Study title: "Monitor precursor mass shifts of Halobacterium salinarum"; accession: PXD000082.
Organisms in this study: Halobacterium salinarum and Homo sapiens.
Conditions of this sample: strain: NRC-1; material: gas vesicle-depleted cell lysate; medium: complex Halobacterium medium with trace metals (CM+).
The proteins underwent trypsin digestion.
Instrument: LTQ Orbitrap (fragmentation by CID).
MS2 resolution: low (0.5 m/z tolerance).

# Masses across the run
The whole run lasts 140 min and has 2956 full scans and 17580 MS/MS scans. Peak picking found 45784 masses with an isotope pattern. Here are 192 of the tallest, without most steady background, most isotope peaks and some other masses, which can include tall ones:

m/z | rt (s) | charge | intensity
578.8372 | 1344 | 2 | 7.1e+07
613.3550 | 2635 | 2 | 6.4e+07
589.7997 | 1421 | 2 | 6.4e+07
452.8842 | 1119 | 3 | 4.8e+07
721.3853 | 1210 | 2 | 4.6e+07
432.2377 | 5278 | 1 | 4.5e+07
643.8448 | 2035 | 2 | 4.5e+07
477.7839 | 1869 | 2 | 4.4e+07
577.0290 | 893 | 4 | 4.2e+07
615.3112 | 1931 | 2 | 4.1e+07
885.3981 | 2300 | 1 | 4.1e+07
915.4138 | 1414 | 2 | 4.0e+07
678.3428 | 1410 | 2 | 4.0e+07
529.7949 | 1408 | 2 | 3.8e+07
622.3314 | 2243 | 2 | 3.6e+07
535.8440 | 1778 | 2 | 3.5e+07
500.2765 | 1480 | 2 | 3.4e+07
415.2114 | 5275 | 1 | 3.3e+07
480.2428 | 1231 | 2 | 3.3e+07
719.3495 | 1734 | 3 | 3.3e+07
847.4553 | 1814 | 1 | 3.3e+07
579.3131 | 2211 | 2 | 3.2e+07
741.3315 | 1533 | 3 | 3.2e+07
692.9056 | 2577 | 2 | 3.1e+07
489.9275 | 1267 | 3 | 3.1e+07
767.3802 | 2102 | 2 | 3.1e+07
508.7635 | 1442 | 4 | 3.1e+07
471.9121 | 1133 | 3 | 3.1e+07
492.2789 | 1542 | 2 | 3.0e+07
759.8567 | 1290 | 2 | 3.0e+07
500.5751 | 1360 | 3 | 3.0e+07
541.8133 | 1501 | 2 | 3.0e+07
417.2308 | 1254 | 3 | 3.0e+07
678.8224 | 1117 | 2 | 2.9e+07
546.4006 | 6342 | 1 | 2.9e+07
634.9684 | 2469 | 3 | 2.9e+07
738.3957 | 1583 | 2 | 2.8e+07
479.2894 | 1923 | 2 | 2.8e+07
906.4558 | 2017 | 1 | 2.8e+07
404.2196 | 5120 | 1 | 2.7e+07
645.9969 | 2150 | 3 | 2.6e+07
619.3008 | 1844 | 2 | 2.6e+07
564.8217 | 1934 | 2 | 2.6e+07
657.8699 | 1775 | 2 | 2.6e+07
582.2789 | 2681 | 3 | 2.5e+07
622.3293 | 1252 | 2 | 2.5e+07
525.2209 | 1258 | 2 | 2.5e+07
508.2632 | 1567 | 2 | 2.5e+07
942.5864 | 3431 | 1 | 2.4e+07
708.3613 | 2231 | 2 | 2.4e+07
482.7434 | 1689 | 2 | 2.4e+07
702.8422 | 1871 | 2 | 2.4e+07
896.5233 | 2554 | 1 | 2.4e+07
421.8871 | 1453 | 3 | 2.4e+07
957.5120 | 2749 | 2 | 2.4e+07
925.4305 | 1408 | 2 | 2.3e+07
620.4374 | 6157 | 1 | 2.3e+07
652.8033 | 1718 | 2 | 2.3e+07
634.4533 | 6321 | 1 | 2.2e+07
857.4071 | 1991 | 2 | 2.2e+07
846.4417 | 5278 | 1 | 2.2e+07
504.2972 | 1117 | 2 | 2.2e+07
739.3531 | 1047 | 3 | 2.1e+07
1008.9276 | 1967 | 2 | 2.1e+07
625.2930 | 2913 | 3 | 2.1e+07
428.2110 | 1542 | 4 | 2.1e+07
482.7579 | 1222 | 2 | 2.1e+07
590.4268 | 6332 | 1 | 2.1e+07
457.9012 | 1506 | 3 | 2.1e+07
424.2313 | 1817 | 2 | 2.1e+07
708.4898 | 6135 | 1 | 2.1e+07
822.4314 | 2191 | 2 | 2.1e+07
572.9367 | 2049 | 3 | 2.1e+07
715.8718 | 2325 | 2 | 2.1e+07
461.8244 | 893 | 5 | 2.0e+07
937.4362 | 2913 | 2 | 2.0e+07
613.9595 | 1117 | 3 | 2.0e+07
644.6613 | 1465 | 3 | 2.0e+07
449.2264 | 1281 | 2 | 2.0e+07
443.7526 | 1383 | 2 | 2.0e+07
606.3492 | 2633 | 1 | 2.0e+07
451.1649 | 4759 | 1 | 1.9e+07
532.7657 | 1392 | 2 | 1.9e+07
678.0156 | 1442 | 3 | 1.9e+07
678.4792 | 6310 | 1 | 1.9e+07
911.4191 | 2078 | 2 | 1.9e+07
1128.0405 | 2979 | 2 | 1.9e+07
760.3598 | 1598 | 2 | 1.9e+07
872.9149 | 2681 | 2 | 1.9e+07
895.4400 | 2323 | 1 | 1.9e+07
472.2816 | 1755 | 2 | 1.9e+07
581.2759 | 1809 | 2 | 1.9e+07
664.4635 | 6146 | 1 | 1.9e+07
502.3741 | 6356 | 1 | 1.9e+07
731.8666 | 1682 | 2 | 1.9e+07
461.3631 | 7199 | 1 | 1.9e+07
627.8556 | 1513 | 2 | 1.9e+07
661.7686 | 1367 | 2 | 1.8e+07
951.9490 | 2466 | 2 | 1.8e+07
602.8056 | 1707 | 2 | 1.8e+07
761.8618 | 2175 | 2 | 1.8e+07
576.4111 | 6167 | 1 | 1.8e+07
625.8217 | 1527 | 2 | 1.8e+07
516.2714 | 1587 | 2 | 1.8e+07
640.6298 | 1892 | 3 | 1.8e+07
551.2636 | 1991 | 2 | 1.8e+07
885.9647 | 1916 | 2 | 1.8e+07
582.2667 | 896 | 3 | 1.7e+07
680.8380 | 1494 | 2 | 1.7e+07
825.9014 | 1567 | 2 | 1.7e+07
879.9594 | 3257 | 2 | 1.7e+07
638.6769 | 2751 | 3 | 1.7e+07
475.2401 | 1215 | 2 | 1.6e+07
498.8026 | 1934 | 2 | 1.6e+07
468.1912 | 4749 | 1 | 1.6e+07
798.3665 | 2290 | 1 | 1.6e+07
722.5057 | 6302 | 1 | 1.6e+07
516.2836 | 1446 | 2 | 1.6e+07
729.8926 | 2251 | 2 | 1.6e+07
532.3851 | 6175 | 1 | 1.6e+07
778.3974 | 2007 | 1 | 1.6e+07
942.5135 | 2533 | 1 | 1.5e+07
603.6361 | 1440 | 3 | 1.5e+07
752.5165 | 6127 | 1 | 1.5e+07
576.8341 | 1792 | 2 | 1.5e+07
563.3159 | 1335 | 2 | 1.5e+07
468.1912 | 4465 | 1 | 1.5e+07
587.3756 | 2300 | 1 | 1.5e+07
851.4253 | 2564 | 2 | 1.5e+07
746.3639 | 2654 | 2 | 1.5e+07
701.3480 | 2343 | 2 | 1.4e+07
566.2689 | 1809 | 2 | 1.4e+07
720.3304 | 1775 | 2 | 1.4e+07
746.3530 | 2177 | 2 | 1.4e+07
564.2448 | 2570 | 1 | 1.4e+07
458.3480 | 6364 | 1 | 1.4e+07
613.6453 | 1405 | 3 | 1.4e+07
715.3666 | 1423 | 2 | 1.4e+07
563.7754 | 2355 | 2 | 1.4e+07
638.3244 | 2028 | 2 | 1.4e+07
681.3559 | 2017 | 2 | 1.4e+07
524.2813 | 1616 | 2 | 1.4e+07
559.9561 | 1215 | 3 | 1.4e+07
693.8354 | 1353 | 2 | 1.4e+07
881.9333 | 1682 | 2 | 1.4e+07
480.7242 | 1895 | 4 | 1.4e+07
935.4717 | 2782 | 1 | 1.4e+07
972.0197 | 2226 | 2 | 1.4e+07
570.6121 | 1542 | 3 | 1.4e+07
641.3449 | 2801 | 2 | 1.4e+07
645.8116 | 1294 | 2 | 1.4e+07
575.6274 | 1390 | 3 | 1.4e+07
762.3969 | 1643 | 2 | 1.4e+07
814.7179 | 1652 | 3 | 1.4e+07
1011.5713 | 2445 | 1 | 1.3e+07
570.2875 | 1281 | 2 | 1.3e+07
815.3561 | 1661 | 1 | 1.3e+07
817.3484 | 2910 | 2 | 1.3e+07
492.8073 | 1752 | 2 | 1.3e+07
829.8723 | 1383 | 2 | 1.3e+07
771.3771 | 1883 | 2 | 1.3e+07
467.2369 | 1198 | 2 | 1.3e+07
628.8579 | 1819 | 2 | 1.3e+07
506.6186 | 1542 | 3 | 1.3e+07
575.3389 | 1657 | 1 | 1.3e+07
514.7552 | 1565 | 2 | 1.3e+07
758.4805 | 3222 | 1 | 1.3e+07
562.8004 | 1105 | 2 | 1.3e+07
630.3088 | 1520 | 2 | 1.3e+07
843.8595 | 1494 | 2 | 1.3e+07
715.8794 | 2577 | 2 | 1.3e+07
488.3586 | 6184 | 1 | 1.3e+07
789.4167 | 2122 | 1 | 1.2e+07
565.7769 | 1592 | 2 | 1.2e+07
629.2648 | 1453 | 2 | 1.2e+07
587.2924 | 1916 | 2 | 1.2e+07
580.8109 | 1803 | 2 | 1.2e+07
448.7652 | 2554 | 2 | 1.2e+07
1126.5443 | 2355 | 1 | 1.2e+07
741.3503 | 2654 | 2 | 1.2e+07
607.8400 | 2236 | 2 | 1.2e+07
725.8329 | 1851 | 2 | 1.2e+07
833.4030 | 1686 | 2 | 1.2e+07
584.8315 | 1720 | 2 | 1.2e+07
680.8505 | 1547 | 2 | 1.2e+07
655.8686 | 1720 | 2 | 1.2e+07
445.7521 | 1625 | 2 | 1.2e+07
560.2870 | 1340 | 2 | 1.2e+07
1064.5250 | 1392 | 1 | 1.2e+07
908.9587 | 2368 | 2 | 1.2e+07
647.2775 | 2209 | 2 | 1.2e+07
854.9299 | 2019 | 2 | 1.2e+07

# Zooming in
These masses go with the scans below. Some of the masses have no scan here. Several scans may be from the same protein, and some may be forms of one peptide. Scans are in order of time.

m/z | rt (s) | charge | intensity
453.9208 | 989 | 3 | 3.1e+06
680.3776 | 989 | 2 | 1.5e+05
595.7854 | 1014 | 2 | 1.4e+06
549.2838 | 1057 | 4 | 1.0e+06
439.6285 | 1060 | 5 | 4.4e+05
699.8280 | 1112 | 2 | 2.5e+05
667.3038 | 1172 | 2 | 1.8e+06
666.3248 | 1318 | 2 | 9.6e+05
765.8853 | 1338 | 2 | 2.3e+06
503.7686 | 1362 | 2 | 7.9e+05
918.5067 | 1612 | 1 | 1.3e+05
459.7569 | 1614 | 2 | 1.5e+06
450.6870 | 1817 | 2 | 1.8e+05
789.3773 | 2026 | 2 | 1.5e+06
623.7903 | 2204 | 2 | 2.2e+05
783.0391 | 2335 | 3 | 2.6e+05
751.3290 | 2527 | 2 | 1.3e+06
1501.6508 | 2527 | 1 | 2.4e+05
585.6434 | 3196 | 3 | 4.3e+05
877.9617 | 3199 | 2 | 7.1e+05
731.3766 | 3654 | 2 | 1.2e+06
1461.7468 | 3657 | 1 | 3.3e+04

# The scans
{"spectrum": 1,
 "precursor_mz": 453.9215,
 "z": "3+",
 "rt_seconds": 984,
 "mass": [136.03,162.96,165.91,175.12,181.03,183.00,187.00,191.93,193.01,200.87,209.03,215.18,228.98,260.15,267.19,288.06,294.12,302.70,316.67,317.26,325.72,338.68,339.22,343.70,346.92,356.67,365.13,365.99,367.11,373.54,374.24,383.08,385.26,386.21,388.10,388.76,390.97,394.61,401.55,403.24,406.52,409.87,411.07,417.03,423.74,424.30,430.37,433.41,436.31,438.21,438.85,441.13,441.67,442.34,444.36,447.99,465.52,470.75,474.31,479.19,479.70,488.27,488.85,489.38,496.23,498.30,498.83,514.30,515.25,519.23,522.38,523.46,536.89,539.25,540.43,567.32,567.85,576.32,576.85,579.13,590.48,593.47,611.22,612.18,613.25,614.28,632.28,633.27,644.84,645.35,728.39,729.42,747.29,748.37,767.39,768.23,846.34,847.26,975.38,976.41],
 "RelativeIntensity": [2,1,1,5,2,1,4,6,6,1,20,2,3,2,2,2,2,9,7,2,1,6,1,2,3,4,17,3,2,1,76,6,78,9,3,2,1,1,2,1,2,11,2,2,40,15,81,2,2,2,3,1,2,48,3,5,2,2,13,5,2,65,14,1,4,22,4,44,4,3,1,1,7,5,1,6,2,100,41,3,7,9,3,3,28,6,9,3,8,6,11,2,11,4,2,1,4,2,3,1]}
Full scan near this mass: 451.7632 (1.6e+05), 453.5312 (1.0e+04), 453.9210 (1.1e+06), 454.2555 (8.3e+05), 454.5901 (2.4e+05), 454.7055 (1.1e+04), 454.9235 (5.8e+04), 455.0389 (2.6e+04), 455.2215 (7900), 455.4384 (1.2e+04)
Putative peptide: AHRPGLDVEPIR
Chance of being right: 99%
Ion assignments:
| m/z | ion |
|---|---|
| 576.32 | y10²⁺ |
| 430.37 | y11³⁺ |
| 385.26 | y3 |
| 374.24 | b7²⁺ |
| 488.27 | b9²⁺ |
| 514.30 | y4 |
| 423.74 | b8²⁺ |
| 613.25 | y5 |
| 498.30 | y9²⁺ |
| 209.03 | b2 |
| 365.13 | b3 |
| 728.39 | y6 |
| 747.29 | b7 |
| 632.28 | b6 |
| 386.21 | y3+i |
| 593.47 | b11²⁺ |
| 644.84 | y11²⁺ |
| 536.89 | b10²⁺ |
| 316.67 | b6²⁺ |
| 175.12 | y1 |
| 515.25 | y4+i |
| 496.23 | y4-H2O |
| 748.37 | b7+i |
| 846.34 | b8 |
| 519.23 | b5 |
| 365.99 | b3+i |
| 633.27 | b6+i |
| 975.38 | b9 |
| 181.03 | a2 |
| 729.42 | y6+i |
| 288.06 | y2 |
| 847.26 | b8+i |
| 976.41 | b9+i |

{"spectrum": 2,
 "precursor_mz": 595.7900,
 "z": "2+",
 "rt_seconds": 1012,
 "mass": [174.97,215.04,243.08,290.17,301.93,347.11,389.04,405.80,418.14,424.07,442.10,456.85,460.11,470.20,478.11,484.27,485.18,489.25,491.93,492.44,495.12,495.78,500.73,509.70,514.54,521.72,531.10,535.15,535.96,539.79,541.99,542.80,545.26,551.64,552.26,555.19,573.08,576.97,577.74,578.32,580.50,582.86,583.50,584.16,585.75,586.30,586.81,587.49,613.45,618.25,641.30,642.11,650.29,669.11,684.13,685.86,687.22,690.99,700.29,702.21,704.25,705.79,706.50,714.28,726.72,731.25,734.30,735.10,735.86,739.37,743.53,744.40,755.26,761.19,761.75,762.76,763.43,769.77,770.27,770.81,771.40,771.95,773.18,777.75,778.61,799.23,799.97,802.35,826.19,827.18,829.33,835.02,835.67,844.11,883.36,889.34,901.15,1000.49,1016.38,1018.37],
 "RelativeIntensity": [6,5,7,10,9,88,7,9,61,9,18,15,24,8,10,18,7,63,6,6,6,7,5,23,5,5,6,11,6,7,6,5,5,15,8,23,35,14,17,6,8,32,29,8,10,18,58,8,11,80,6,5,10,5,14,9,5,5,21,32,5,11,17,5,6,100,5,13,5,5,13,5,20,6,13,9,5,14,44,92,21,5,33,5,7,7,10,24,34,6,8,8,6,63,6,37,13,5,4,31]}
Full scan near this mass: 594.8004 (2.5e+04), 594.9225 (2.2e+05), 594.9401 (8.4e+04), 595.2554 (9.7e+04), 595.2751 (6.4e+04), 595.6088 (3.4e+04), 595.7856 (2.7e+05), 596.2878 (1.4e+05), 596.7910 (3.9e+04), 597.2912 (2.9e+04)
Putative peptide: TAESALEAAGDR
Chance of being right: 90%
Ion assignments:
| m/z | ion |
|---|---|
| 731.25 | y7 |
| 347.11 | y3 |
| 618.25 | y6 |
| 489.25 | y5 |
| 418.14 | y4 |
| 586.81 | p-H2O²⁺ |
| 889.34 | y9 |
| 573.08 | b6 |
| 773.18 | b8 |
| 702.21 | b7 |
| 1018.37 | y10 |
| 802.35 | y8 |
| 460.11 | b5 |
| 555.19 | b6-H2O |
| 509.70 | y10²⁺ |
| 755.26 | b8-H2O |
| 442.10 | b5-H2O |
| 684.13 | b7-H2O |
| 290.17 | y2 |
| 301.93 | b3 |
| 389.04 | b4 |
| 174.97 | y1 |
| 883.36 | b10-H2O |
| 714.28 | y7-NH3 |
| 1016.38 | b11 |

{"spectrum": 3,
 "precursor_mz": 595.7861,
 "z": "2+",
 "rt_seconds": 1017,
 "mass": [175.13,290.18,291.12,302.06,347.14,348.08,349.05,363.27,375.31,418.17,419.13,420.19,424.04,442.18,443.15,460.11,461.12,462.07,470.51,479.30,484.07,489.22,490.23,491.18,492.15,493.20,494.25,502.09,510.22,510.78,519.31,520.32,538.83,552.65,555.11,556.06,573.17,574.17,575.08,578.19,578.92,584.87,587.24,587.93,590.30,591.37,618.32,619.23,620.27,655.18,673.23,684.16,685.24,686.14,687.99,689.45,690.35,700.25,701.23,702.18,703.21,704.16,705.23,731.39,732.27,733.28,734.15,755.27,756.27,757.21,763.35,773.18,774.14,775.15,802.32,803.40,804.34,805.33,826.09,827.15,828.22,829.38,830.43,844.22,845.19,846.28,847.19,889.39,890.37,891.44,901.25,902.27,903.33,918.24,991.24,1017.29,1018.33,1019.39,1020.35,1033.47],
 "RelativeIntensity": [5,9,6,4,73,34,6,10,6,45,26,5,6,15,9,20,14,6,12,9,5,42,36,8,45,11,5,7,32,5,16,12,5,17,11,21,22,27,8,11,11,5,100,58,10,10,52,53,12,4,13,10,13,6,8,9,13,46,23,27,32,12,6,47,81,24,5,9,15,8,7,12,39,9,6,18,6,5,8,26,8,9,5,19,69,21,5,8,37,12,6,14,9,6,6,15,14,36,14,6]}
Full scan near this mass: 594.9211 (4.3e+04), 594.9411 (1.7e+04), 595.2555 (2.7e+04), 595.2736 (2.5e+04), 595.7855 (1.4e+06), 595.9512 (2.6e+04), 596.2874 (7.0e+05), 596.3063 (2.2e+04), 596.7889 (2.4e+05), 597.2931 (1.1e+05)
Same precursor as scan 2 and at about the same time. Recurring here: that scan's y2, y3, y4, y5, y6, y7, y8 and y9.
Putative peptide: TAESALEAAGDR
Chance of being right: 99%
Ion assignments:
| m/z | ion |
|---|---|
| 587.24 | p-H2O²⁺ |
| 347.14 | y3 |
| 618.32 | y6 |
| 731.39 | y7 |
| 418.17 | y4 |
| 489.22 | y5 |
| 510.22 | y10²⁺ |
| 573.17 | b6 |
| 460.11 | b5 |
| 442.18 | b5-H2O |
| 755.27 | b8-H2O |
| 290.18 | y2 |
| 889.39 | y9 |
| 802.32 | y8 |
| 175.13 | y1 |
| 302.06 | b3 |

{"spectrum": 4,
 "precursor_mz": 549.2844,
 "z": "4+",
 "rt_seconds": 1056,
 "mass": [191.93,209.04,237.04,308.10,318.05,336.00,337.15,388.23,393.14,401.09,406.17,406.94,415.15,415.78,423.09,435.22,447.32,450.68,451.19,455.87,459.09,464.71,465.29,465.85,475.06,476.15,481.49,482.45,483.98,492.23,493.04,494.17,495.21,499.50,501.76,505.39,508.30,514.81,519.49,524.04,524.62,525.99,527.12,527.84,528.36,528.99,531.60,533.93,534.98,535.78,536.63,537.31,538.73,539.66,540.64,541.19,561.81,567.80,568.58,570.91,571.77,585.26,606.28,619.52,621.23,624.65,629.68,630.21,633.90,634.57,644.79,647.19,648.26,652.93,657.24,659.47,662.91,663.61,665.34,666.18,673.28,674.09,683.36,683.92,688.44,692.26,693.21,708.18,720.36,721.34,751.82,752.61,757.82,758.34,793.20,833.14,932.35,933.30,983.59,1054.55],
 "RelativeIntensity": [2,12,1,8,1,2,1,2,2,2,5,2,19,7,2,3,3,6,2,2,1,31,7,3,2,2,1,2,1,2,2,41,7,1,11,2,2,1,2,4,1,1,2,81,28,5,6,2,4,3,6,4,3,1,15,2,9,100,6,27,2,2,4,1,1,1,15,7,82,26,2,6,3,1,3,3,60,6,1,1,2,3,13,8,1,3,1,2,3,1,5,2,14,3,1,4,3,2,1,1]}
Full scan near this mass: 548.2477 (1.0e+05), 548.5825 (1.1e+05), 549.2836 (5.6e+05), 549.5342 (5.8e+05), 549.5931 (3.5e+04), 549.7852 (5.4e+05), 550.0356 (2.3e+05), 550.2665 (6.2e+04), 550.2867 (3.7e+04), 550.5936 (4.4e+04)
Putative peptide: AHVADPTHVPDAPGRPPNFAK
Chance of being right: 99%
Ion assignments:
| m/z | ion |
|---|---|
| 567.80 | y16³⁺ |
| 633.90 | y12²⁺ |
| 527.84 | y10²⁺ |
| 662.91 | y19³⁺ |
| 494.17 | b5 |
| 464.71 | b9²⁺ |
| 570.91 | b11²⁺ |
| 415.15 | b8²⁺ or y7²⁺ |
| 540.64 | b16³⁺ |
| 629.68 | y18³⁺ |
| 683.36 | y13²⁺ or b14²⁺ |
| 209.04 | b2 |
| 501.76 | y14³⁺ |
| 561.81 | b11-H2O²⁺ or y16-H2O³⁺ |
| 308.10 | b3 |
| 495.21 | b5+i |
| 751.82 | y14²⁺ |
| 692.26 | b7 |
| 585.26 | y11²⁺ |
| 693.21 | b7+i |

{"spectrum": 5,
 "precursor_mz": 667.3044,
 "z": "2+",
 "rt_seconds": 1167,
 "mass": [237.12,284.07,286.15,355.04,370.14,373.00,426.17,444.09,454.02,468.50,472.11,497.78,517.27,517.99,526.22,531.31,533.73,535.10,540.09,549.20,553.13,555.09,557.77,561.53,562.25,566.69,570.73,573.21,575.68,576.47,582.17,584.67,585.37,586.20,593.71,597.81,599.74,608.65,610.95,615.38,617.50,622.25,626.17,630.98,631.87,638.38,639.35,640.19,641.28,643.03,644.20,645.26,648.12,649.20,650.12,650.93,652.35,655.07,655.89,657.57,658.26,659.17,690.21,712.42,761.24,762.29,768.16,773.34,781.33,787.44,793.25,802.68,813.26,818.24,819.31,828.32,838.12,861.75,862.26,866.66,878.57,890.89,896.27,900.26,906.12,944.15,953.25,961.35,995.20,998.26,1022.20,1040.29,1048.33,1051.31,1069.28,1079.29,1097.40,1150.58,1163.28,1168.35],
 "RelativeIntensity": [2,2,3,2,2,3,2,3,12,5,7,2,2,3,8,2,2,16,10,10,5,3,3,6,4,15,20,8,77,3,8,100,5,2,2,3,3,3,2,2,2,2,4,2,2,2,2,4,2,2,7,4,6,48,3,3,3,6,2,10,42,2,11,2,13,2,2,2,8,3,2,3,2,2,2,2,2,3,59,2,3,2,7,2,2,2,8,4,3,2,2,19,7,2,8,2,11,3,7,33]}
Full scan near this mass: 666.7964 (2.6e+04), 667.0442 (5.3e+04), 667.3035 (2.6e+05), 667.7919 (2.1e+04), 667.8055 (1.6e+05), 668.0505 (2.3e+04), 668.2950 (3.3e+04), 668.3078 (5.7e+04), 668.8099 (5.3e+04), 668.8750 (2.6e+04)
Putative peptide: AVDSVTAHDGSGAF
Chance of being right: 99%
Ion assignments:
| m/z | ion |
|---|---|
| 584.67 | b13²⁺ |
| 575.68 | b13-H2O²⁺ |
| 862.26 | y9 |
| 658.26 | p-H2O²⁺ |
| 1168.35 | b13 |
| 1040.29 | b11 |
| 535.10 | y6-H2O |
| 761.24 | y8 |
| 454.02 | b5-H2O |
| 690.21 | y7 |
| 1097.40 | b12 |
| 540.09 | b12-H2O²⁺ |
| 549.20 | b12²⁺ |
| 582.17 | y12²⁺ |
| 781.33 | b8 |
| 953.25 | b10 |
| 573.21 | b6 |
| 644.20 | b7 |
| 472.11 | b5 |
| 896.27 | b9 |
| 1048.33 | y11 |
| 553.13 | y6 |
| 626.17 | b7-H2O |
| 961.35 | y10 |
| 286.15 | b3 |
| 555.09 | b6-H2O |
| 444.09 | a5 |
| 373.00 | b4 |
| 1079.29 | b12-H2O |
| 355.04 | b4-H2O |
| 762.29 | y8+i |

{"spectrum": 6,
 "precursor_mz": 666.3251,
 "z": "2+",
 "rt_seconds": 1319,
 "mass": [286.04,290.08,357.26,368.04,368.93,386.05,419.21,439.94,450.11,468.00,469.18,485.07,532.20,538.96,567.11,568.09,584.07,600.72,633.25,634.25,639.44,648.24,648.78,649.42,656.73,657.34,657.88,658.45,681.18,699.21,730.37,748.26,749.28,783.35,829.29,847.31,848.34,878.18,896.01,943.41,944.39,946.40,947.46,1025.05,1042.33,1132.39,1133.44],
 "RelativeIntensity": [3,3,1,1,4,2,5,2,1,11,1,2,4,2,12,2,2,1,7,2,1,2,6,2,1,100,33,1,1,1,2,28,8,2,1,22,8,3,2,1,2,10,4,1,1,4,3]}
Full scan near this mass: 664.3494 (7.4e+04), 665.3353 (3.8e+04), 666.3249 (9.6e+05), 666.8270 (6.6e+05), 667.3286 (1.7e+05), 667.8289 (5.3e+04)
Putative peptide: QAGEVVDTLEDR
Chance of being right: 99%
Ion assignments:
| m/z | ion |
|---|---|
| 657.34 | p-H2O²⁺ |
| 748.26 | y6 |
| 847.31 | y7 |
| 567.11 | b6-NH3 or y10²⁺ |
| 468.00 | b5-NH3 |
| 946.40 | y8 |
| 749.28 | y6+i |
| 848.34 | y7+i |
| 633.25 | y5 |
| 419.21 | y3 |
| 1132.39 | y10 |
| 368.93 | b4-NH3 |
| 947.46 | y8+i |
| 532.20 | y4 |
| 290.08 | y2 |
| 1133.44 | y10+i |
| 485.07 | b5 |
| 634.25 | y5+i |
| 699.21 | b7 |
| 469.18 | b5-NH3+i |

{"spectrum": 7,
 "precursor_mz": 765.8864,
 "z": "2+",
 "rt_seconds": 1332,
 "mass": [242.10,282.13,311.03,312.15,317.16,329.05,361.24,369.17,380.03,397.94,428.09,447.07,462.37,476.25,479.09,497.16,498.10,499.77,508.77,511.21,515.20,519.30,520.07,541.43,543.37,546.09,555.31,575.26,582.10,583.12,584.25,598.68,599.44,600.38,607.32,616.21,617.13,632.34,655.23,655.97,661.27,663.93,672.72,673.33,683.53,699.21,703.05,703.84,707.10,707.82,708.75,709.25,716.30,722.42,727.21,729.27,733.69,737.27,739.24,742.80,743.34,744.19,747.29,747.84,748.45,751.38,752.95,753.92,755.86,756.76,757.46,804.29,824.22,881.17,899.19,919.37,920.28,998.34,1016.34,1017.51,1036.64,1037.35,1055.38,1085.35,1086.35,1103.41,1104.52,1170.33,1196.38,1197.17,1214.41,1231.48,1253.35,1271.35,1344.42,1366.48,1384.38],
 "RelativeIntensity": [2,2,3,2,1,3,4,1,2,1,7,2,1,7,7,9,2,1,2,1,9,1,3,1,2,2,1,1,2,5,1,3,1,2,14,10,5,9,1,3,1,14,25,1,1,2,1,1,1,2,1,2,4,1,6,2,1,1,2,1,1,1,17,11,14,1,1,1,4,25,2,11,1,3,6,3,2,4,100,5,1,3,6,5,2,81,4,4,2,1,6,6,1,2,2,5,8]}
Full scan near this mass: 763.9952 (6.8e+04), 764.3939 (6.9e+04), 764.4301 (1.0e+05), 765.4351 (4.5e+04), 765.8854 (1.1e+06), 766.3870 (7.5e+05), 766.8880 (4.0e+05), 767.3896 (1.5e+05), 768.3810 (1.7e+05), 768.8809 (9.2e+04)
Putative peptide: VSLQSPDGDGVDTIK
Chance of being right: 99%
Ion assignments:
| m/z | ion |
|---|---|
| 1016.34 | y10 |
| 1103.41 | y11 |
| 756.76 | p-H2O²⁺ |
| 672.72 | y13²⁺ |
| 747.29 | y7 |
| 663.93 | y13-H2O²⁺ |
| 607.32 | y12-H2O²⁺ |
| 804.29 | y8 |
| 616.21 | y12²⁺ |
| 497.16 | b5-H2O |
| 632.34 | y6 |
| 515.20 | b5 |
| 1384.38 | b14 |
| 476.25 | y4 |
| 428.09 | b4 |
| 1231.48 | y12 |
| 1055.38 | b11 |
| 727.21 | b7 |
| 899.19 | b9 |
| 1214.41 | y12-NH3 |
| 1017.51 | y10+i |
| 1366.48 | b14-H2O |
| 1085.35 | y11-H2O |
| 716.30 | y14²⁺ |
| 1170.33 | b12 |
| 1104.52 | y11+i |
| 361.24 | y3 |
| 998.34 | y10-H2O |
| 1037.35 | b11-H2O |
| 919.37 | y9 |
| 282.13 | b3-H2O |
| 1271.35 | b13 |
| 920.28 | y9+i |

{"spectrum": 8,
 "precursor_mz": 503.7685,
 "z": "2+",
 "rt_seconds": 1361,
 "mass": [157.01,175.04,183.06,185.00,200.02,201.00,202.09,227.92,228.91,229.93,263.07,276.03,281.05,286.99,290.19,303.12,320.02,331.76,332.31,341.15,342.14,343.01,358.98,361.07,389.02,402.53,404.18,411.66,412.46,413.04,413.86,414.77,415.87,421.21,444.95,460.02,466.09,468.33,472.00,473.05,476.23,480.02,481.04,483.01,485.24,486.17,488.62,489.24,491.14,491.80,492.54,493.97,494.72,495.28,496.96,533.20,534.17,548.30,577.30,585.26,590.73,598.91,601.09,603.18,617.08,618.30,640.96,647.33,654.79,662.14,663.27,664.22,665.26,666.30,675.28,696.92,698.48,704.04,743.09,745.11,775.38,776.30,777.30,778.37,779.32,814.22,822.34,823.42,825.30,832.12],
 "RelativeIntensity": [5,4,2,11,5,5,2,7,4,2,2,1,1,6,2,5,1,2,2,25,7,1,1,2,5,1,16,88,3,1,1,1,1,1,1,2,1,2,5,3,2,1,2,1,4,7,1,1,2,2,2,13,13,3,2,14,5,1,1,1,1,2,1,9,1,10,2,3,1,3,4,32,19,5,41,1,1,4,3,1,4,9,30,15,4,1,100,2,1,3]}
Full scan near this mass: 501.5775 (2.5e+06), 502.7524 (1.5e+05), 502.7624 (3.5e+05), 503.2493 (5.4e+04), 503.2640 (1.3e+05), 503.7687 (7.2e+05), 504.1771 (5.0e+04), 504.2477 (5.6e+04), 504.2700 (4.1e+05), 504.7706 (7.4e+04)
Putative peptide: AIFGDVTQR
Chance of being right: 95%
Ion assignments:
| m/z | ion |
|---|---|
| 822.34 | y7 |
| 411.66 | y7²⁺ |
| 675.28 | y6 |
| 404.18 | y3 |
| 494.72 | p-H2O²⁺ |
| 185.00 | b2 |
| 618.30 | y5 |
| 603.18 | b6 |
| 303.12 | y2 |
| 389.02 | b4 |
| 485.24 | y4-H2O |
| 175.04 | y1 |
| 823.42 | y7+i |

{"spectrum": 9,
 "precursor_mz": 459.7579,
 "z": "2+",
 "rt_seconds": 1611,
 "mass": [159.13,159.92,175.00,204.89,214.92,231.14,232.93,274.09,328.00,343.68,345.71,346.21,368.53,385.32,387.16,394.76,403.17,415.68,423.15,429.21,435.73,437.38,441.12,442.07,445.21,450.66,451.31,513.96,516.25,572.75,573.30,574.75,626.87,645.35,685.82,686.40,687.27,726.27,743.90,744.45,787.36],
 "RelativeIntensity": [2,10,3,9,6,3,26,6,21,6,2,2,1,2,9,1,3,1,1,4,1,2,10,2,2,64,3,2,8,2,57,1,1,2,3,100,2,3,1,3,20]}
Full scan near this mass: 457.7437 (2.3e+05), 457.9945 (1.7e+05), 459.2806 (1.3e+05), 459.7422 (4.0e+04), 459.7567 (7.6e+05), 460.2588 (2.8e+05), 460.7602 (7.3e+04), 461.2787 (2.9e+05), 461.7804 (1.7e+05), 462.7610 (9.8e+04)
Putative peptide: MTIGEIVR
Chance of being right: 99%
Ion assignments:
| m/z | ion |
|---|---|
| 686.40 | y6 |
| 450.66 | p-H2O²⁺ |
| 573.30 | y5 |
| 232.93 | b2 |
| 328.00 | b3-H2O |
| 787.36 | y7 |
| 204.89 | a2 |
| 387.16 | y3 |
| 516.25 | y4 |
| 343.68 | y6²⁺ |
| 274.09 | y2 |
| 214.92 | b2-H2O |
| 726.27 | b7-H2O |
| 403.17 | b4 |
| 175.00 | y1 |
| 744.45 | b7 |
| 346.21 | b3 |
| 687.27 | y6+i |

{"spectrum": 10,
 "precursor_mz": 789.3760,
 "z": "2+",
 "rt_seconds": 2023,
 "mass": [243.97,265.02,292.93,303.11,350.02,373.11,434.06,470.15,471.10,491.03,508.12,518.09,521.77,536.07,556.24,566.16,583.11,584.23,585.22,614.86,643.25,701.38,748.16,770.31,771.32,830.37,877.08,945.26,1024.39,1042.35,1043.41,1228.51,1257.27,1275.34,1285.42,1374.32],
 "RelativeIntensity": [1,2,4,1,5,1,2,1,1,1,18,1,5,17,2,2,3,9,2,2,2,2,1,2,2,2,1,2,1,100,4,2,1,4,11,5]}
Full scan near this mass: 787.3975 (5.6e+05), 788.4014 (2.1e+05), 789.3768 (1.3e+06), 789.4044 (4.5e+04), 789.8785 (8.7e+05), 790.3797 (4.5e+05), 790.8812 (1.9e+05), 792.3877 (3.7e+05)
Putative peptide: YEGWPDEGELVVGK
Chance of being right: 99%
Ion assignments:
| m/z | ion |
|---|---|
| 1042.35 | y10 |
| 508.12 | a4 |
| 536.07 | b4 |
| 1285.42 | y12 |
| 1374.32 | b12 |
| 350.02 | b3 |
| 521.77 | y10²⁺ |
| 292.93 | b2 |
| 1275.34 | b11 |
| 1043.41 | y10+i |
| 701.38 | y7 |
| 643.25 | y12²⁺ |

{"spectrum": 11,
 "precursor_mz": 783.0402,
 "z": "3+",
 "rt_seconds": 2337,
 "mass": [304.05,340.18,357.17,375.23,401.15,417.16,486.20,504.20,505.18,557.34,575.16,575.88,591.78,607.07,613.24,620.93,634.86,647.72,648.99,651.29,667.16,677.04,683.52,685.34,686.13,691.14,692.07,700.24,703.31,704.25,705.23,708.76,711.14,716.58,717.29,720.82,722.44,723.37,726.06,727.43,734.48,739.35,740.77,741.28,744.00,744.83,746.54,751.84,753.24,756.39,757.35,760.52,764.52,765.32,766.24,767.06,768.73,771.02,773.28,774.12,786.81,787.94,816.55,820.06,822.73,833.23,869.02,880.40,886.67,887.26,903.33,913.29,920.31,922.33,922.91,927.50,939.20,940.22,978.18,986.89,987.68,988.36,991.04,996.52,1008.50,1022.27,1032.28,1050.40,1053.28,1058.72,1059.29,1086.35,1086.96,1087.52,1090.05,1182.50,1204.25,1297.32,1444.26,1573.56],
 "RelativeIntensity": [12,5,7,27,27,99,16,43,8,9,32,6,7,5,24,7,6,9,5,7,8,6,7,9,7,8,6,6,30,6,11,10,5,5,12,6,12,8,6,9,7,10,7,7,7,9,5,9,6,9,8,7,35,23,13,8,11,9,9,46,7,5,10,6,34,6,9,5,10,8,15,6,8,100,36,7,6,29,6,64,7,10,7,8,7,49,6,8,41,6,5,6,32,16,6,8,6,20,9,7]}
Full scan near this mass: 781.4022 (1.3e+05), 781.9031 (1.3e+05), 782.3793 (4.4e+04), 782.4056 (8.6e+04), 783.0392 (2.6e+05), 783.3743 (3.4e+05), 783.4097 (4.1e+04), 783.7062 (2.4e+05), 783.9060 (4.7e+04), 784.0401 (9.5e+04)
Putative peptide: IIEQQEQAIEDFEAQAEAER
Chance of being right: 99%
Ion assignments:
| m/z | ion |
|---|---|
| 922.33 | b16²⁺ |
| 986.89 | b17²⁺ |
| 1022.27 | b18²⁺ |
| 774.12 | y7 |
| 504.20 | y4 |
| 1053.28 | b9 |
| 822.73 | b14²⁺ |
| 575.16 | y5 |
| 1086.96 | b19²⁺ |
| 703.31 | y6 |
| 940.22 | b8 |
| 375.23 | y3 |
| 486.20 | y4-H2O |
| 903.33 | y8 |
| 304.05 | y2 |
| 886.67 | b15²⁺ |
| 756.39 | y7-H2O |
| 685.34 | y6-H2O |
| 647.72 | y11²⁺ |
| 505.18 | y4+i |
| 996.52 | y17²⁺ |
| 1050.40 | y9 |
| 1182.50 | b10 |
| 357.17 | y3-H2O |
| 1573.56 | b13 |
| 591.78 | b10²⁺ |
| 741.28 | b6 |
| 1032.28 | y9-H2O |

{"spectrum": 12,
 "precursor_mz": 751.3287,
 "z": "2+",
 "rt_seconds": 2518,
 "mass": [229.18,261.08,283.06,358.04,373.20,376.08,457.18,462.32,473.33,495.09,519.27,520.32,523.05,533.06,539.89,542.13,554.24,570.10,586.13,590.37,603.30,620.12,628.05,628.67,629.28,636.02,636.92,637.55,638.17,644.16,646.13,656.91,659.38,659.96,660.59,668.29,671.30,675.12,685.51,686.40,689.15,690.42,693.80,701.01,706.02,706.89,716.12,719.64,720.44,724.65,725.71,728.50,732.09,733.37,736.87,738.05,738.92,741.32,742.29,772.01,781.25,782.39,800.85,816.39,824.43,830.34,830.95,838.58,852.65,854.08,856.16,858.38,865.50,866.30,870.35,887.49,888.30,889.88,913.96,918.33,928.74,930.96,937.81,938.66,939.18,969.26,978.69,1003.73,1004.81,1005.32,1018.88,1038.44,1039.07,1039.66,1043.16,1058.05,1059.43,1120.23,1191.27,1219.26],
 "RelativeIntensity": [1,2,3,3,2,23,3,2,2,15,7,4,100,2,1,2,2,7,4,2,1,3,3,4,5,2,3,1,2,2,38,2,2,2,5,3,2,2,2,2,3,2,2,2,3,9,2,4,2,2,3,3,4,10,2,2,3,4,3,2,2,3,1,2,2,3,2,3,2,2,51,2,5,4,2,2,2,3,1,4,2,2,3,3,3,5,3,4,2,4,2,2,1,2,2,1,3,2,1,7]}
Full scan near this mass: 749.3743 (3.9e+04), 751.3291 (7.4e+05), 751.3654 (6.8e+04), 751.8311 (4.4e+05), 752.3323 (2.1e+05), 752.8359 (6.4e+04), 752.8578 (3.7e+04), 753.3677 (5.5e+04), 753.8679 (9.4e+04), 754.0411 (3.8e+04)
Putative peptide: ESMANIPDFDVTY
Chance of being right: 99%
Ion assignments:
| m/z | ion |
|---|---|
| 856.16 | y7 |
| 646.13 | b6 |
| 969.26 | y8 |
| 1005.32 | b9 |
| 283.06 | y2 |
| 628.05 | b6-H2O |
| 1120.23 | b10 |
| 533.06 | b5 |

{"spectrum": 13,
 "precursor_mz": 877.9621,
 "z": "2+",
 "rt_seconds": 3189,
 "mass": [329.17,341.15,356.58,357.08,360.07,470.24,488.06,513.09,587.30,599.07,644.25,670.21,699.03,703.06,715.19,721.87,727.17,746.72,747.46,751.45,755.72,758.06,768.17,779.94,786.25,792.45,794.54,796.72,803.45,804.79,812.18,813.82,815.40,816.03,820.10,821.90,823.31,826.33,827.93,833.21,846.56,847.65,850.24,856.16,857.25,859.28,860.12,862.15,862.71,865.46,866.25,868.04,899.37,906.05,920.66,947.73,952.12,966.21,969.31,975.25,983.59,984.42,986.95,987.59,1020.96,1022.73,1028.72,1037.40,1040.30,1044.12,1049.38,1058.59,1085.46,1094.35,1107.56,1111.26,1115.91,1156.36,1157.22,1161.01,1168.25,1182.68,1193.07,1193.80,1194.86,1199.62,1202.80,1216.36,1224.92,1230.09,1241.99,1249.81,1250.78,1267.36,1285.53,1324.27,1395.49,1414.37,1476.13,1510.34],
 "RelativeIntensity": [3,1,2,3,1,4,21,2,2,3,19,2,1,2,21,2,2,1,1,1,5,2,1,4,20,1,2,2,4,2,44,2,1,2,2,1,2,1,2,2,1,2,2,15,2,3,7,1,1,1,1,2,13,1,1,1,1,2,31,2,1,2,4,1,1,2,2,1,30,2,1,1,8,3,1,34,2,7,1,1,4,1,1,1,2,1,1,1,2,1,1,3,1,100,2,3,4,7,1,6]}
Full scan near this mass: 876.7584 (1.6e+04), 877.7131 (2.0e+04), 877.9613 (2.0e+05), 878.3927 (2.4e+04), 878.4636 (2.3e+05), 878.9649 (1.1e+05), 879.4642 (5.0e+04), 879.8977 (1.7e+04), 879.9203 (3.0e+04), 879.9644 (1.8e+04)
Putative peptide: QLVEEAGELAAGVGADLL
Chance of being right: 98%
Ion assignments:
| m/z | ion |
|---|---|
| 1267.36 | b13 |
| 1111.26 | b11 |
| 969.31 | b9 |
| 1040.30 | b10 |
| 715.19 | y8 |
| 488.06 | y5 |
| 786.25 | y9 |
| 644.25 | y7 |
| 856.16 | b8 |
| 899.37 | y10 |
| 1085.46 | y12 |
| 1414.37 | y15 |
| 1156.36 | y13 |
| 1510.34 | b16 |
| 1395.49 | b15 |
| 1168.25 | b12 |
| 1094.35 | b11-NH3 |
| 599.07 | b5 |
| 1324.27 | b14 |
| 670.21 | b6 |
| 1285.53 | y14 |
| 857.25 | b8+i |
| 1157.22 | y13+i |

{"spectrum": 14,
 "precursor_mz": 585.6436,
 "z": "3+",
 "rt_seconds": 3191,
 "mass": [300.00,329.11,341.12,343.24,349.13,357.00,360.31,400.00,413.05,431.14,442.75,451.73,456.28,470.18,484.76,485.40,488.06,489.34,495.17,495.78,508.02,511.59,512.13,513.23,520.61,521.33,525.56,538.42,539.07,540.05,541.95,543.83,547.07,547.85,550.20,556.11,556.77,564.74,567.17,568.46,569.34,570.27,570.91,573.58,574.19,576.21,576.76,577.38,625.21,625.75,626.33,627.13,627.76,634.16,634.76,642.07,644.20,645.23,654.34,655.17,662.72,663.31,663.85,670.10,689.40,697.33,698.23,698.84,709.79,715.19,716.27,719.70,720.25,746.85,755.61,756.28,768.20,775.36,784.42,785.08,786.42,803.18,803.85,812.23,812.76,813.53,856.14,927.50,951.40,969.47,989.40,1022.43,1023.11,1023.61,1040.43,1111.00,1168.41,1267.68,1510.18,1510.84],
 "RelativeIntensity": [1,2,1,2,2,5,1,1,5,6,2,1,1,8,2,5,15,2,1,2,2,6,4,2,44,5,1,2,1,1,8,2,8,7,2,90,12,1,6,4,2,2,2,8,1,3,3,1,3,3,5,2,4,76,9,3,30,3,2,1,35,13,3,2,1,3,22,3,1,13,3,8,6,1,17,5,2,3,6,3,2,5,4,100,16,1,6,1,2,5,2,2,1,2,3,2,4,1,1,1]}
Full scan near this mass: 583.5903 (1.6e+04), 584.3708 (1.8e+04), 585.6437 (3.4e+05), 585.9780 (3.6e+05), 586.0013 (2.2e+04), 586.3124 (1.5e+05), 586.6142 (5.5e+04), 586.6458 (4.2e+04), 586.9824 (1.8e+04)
The same neutral mass as scan 13, in a different charge state and at about the same time. Shared peaks include that scan's b8, b9, b10, b12, y5, y7, y8 and y9.
Putative peptide: QLVEEAGELAAGVGADLL
Chance of being right: 90%
Ion assignments:
| m/z | ion |
|---|---|
| 812.23 | b17²⁺ |
| 556.11 | b11²⁺ |
| 634.16 | b13²⁺ |
| 520.61 | b10²⁺ |
| 662.72 | b14²⁺ |
| 644.20 | y7 |
| 698.23 | b15²⁺ |
| 755.61 | b16²⁺ |
| 488.06 | y5 |
| 715.19 | y8 |
| 470.18 | b4 |
| 547.07 | b11-H2O²⁺ |
| 856.14 | b8 |
| 431.14 | y4 |
| 413.05 | y4-H2O |
| 969.47 | b9 |
| 1168.41 | b12 |
| 1040.43 | b10 |
| 645.23 | y7+i |
| 716.27 | y8+i |
| 625.21 | b13-H2O²⁺ |
| 786.42 | y9 |

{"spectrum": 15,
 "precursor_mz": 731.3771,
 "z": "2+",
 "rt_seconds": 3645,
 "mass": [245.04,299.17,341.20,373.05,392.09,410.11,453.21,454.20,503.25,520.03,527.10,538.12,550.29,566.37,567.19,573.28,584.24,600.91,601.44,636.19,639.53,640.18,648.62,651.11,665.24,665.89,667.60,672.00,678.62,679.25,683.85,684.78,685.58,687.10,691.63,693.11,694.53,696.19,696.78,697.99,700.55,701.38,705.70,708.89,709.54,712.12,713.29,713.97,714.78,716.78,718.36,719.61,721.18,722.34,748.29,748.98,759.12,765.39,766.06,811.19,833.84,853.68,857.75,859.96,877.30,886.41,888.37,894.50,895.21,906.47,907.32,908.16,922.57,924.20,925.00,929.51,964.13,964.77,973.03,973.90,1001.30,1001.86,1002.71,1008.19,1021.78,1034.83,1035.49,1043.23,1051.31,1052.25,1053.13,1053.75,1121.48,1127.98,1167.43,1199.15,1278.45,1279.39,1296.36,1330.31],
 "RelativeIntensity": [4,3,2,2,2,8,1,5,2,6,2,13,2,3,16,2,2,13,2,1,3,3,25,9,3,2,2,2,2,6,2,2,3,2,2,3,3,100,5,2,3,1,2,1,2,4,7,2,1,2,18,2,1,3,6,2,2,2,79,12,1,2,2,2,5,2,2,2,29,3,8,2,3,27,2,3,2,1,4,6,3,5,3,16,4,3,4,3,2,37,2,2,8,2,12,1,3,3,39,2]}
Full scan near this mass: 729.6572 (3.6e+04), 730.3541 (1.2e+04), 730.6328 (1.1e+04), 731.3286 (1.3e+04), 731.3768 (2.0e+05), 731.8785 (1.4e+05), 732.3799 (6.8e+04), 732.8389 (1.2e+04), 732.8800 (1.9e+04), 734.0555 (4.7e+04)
Putative peptide: ILNLLEDLQDEF
Chance of being right: 99%
Ion assignments:
| m/z | ion |
|---|---|
| 696.19 | b6 |
| 766.06 | y6 |
| 1296.36 | b11 |
| 1052.25 | b9 |
| 895.21 | y7 |
| 924.20 | b8 |
| 1008.19 | y8 |
| 567.19 | b5 |
| 538.12 | y4 |
| 811.19 | b7 |
| 1167.43 | b10 |
| 651.11 | y5 |
| 1121.48 | y9 |
| 907.32 | b8-NH3 |
| 410.11 | y3 |
| 679.25 | b6-NH3 |
| 520.03 | y4-H2O |
| 454.20 | b4 |
| 877.30 | y7-H2O |
| 1035.49 | b9-NH3 |
| 906.47 | b8-H2O |
| 1279.39 | b11-NH3 |
| 1278.45 | b11-H2O |
| 1053.13 | b9+i |
| 550.29 | b5-NH3 |
| 341.20 | b3 |
| 908.16 | b8-NH3+i |

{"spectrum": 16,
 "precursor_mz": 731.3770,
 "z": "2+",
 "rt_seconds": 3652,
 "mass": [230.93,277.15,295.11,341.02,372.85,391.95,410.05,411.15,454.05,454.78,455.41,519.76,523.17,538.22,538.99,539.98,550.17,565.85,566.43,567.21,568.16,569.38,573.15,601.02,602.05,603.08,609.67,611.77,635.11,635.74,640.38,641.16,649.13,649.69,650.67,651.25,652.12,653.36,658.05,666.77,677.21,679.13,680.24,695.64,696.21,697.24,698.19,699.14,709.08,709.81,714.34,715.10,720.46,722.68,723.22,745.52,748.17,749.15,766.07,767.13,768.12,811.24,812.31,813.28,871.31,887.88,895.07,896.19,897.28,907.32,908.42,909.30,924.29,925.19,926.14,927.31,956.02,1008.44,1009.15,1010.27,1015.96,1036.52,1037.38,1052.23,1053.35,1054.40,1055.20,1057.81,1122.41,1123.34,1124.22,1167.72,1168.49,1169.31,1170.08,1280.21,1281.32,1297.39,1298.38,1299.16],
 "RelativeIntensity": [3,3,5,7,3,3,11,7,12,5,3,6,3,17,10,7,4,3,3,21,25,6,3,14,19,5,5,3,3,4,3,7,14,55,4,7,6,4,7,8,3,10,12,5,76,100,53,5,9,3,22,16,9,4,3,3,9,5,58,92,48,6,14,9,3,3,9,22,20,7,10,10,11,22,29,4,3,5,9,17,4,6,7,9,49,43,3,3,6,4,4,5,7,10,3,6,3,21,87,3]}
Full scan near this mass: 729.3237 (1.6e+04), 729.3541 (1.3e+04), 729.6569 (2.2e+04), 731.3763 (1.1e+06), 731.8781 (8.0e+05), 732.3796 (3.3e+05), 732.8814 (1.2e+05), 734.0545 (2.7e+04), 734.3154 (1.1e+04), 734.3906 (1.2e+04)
Same precursor as scan 15 and at about the same time. The peaks in common include scan 15's b8, b9, y3, y4, y5, y6, y7 and y8.
Putative peptide: ILNLLEDLQDEF
Chance of being right: 99%
Ion assignments:
| m/z | ion |
|---|---|
| 696.21 | b6 |
| 766.07 | y6 |
| 567.21 | b5 |
| 538.22 | y4 |
| 454.05 | b4 |
| 924.29 | b8 |
| 410.05 | y3 |
| 679.13 | b6-NH3 |
| 1052.23 | b9 |
| 895.07 | y7 |
| 748.17 | y6-H2O |
| 341.02 | b3 |
| 651.25 | y5 |
| 907.32 | b8-NH3 |
| 811.24 | b7 |
| 295.11 | y2 |
| 1008.44 | y8 |
| 550.17 | b5-NH3 |
| 391.95 | y3-H2O |

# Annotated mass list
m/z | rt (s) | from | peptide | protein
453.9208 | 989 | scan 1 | AHRPGLDVEPIR | hemC
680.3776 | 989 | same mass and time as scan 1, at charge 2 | AHRPGLDVEPIR | hemC
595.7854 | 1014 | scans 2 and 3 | TAESALEAAGDR | eif2a
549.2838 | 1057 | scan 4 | AHVADPTHVPDAPGRPPNFAK | rqcH
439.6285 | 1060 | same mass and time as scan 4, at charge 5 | AHVADPTHVPDAPGRPPNFAK | rqcH
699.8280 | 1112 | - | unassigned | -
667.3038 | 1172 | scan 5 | AVDSVTAHDGSGAF | eif2a
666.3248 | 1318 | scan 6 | QAGEVVDTLEDR | hemC
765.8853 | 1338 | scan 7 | VSLQSPDGDGVDTIK | eif2a
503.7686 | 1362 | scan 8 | AIFGDVTQR | UspA domain-containing protein (Q9HRD8)
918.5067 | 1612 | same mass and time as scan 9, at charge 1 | MTIGEIVR | ykfD
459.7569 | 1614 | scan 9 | MTIGEIVR | ykfD
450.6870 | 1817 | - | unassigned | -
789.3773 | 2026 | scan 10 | YEGWPDEGELVVGK | eif2a
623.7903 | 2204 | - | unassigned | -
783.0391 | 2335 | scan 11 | IIEQQEQAIEDFEAQAEAER | rqcH
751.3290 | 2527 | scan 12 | ESMANIPDFDVTY | UspA domain-containing protein (Q9HRD8)
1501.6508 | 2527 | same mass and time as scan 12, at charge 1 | ESMANIPDFDVTY | UspA domain-containing protein (Q9HRD8)
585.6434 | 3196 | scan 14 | QLVEEAGELAAGVGADLL | UspA domain-containing protein (Q9HRD8)
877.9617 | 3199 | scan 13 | QLVEEAGELAAGVGADLL | UspA domain-containing protein (Q9HRD8)
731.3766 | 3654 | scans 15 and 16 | ILNLLEDLQDEF | ykfD
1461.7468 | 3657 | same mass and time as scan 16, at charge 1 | ILNLLEDLQDEF | ykfD

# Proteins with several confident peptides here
- Scans 1 and 6: 2 peptides of Probable porphobilinogen deaminase (hemC, Q9HMY5). These scans cover residues 19-30 and 136-147 of its 396 residues.
- Scans 2, 3, 5, 7 and 10: 4 peptides of Translation initiation factor 2 subunit alpha (eif2a, Q9HRT8). These scans cover residues 3-16, 179-193 and 232-257 of its 267 residues.
- Scans 4 and 11: 2 peptides of Archaeal Rqc2 homolog aRqcH (rqcH, Q9HPR4). These scans cover residues 62-82 and 320-339 of its 703 residues.
- Scans 8, 12, 13 and 14: 3 peptides of UspA domain-containing protein (VNG_0743H, Q9HRD8). These scans cover residues 37-54, 69-81 and 147-155 of its 169 residues.
- Scans 9, 15 and 16: 2 peptides of ABC-type transport system ATP-binding protein(Probable substrate dipeptide/oligopeptide) (ykfD, Q9HMX3). These scans cover residues 121-128 and 205-216 of its 445 residues.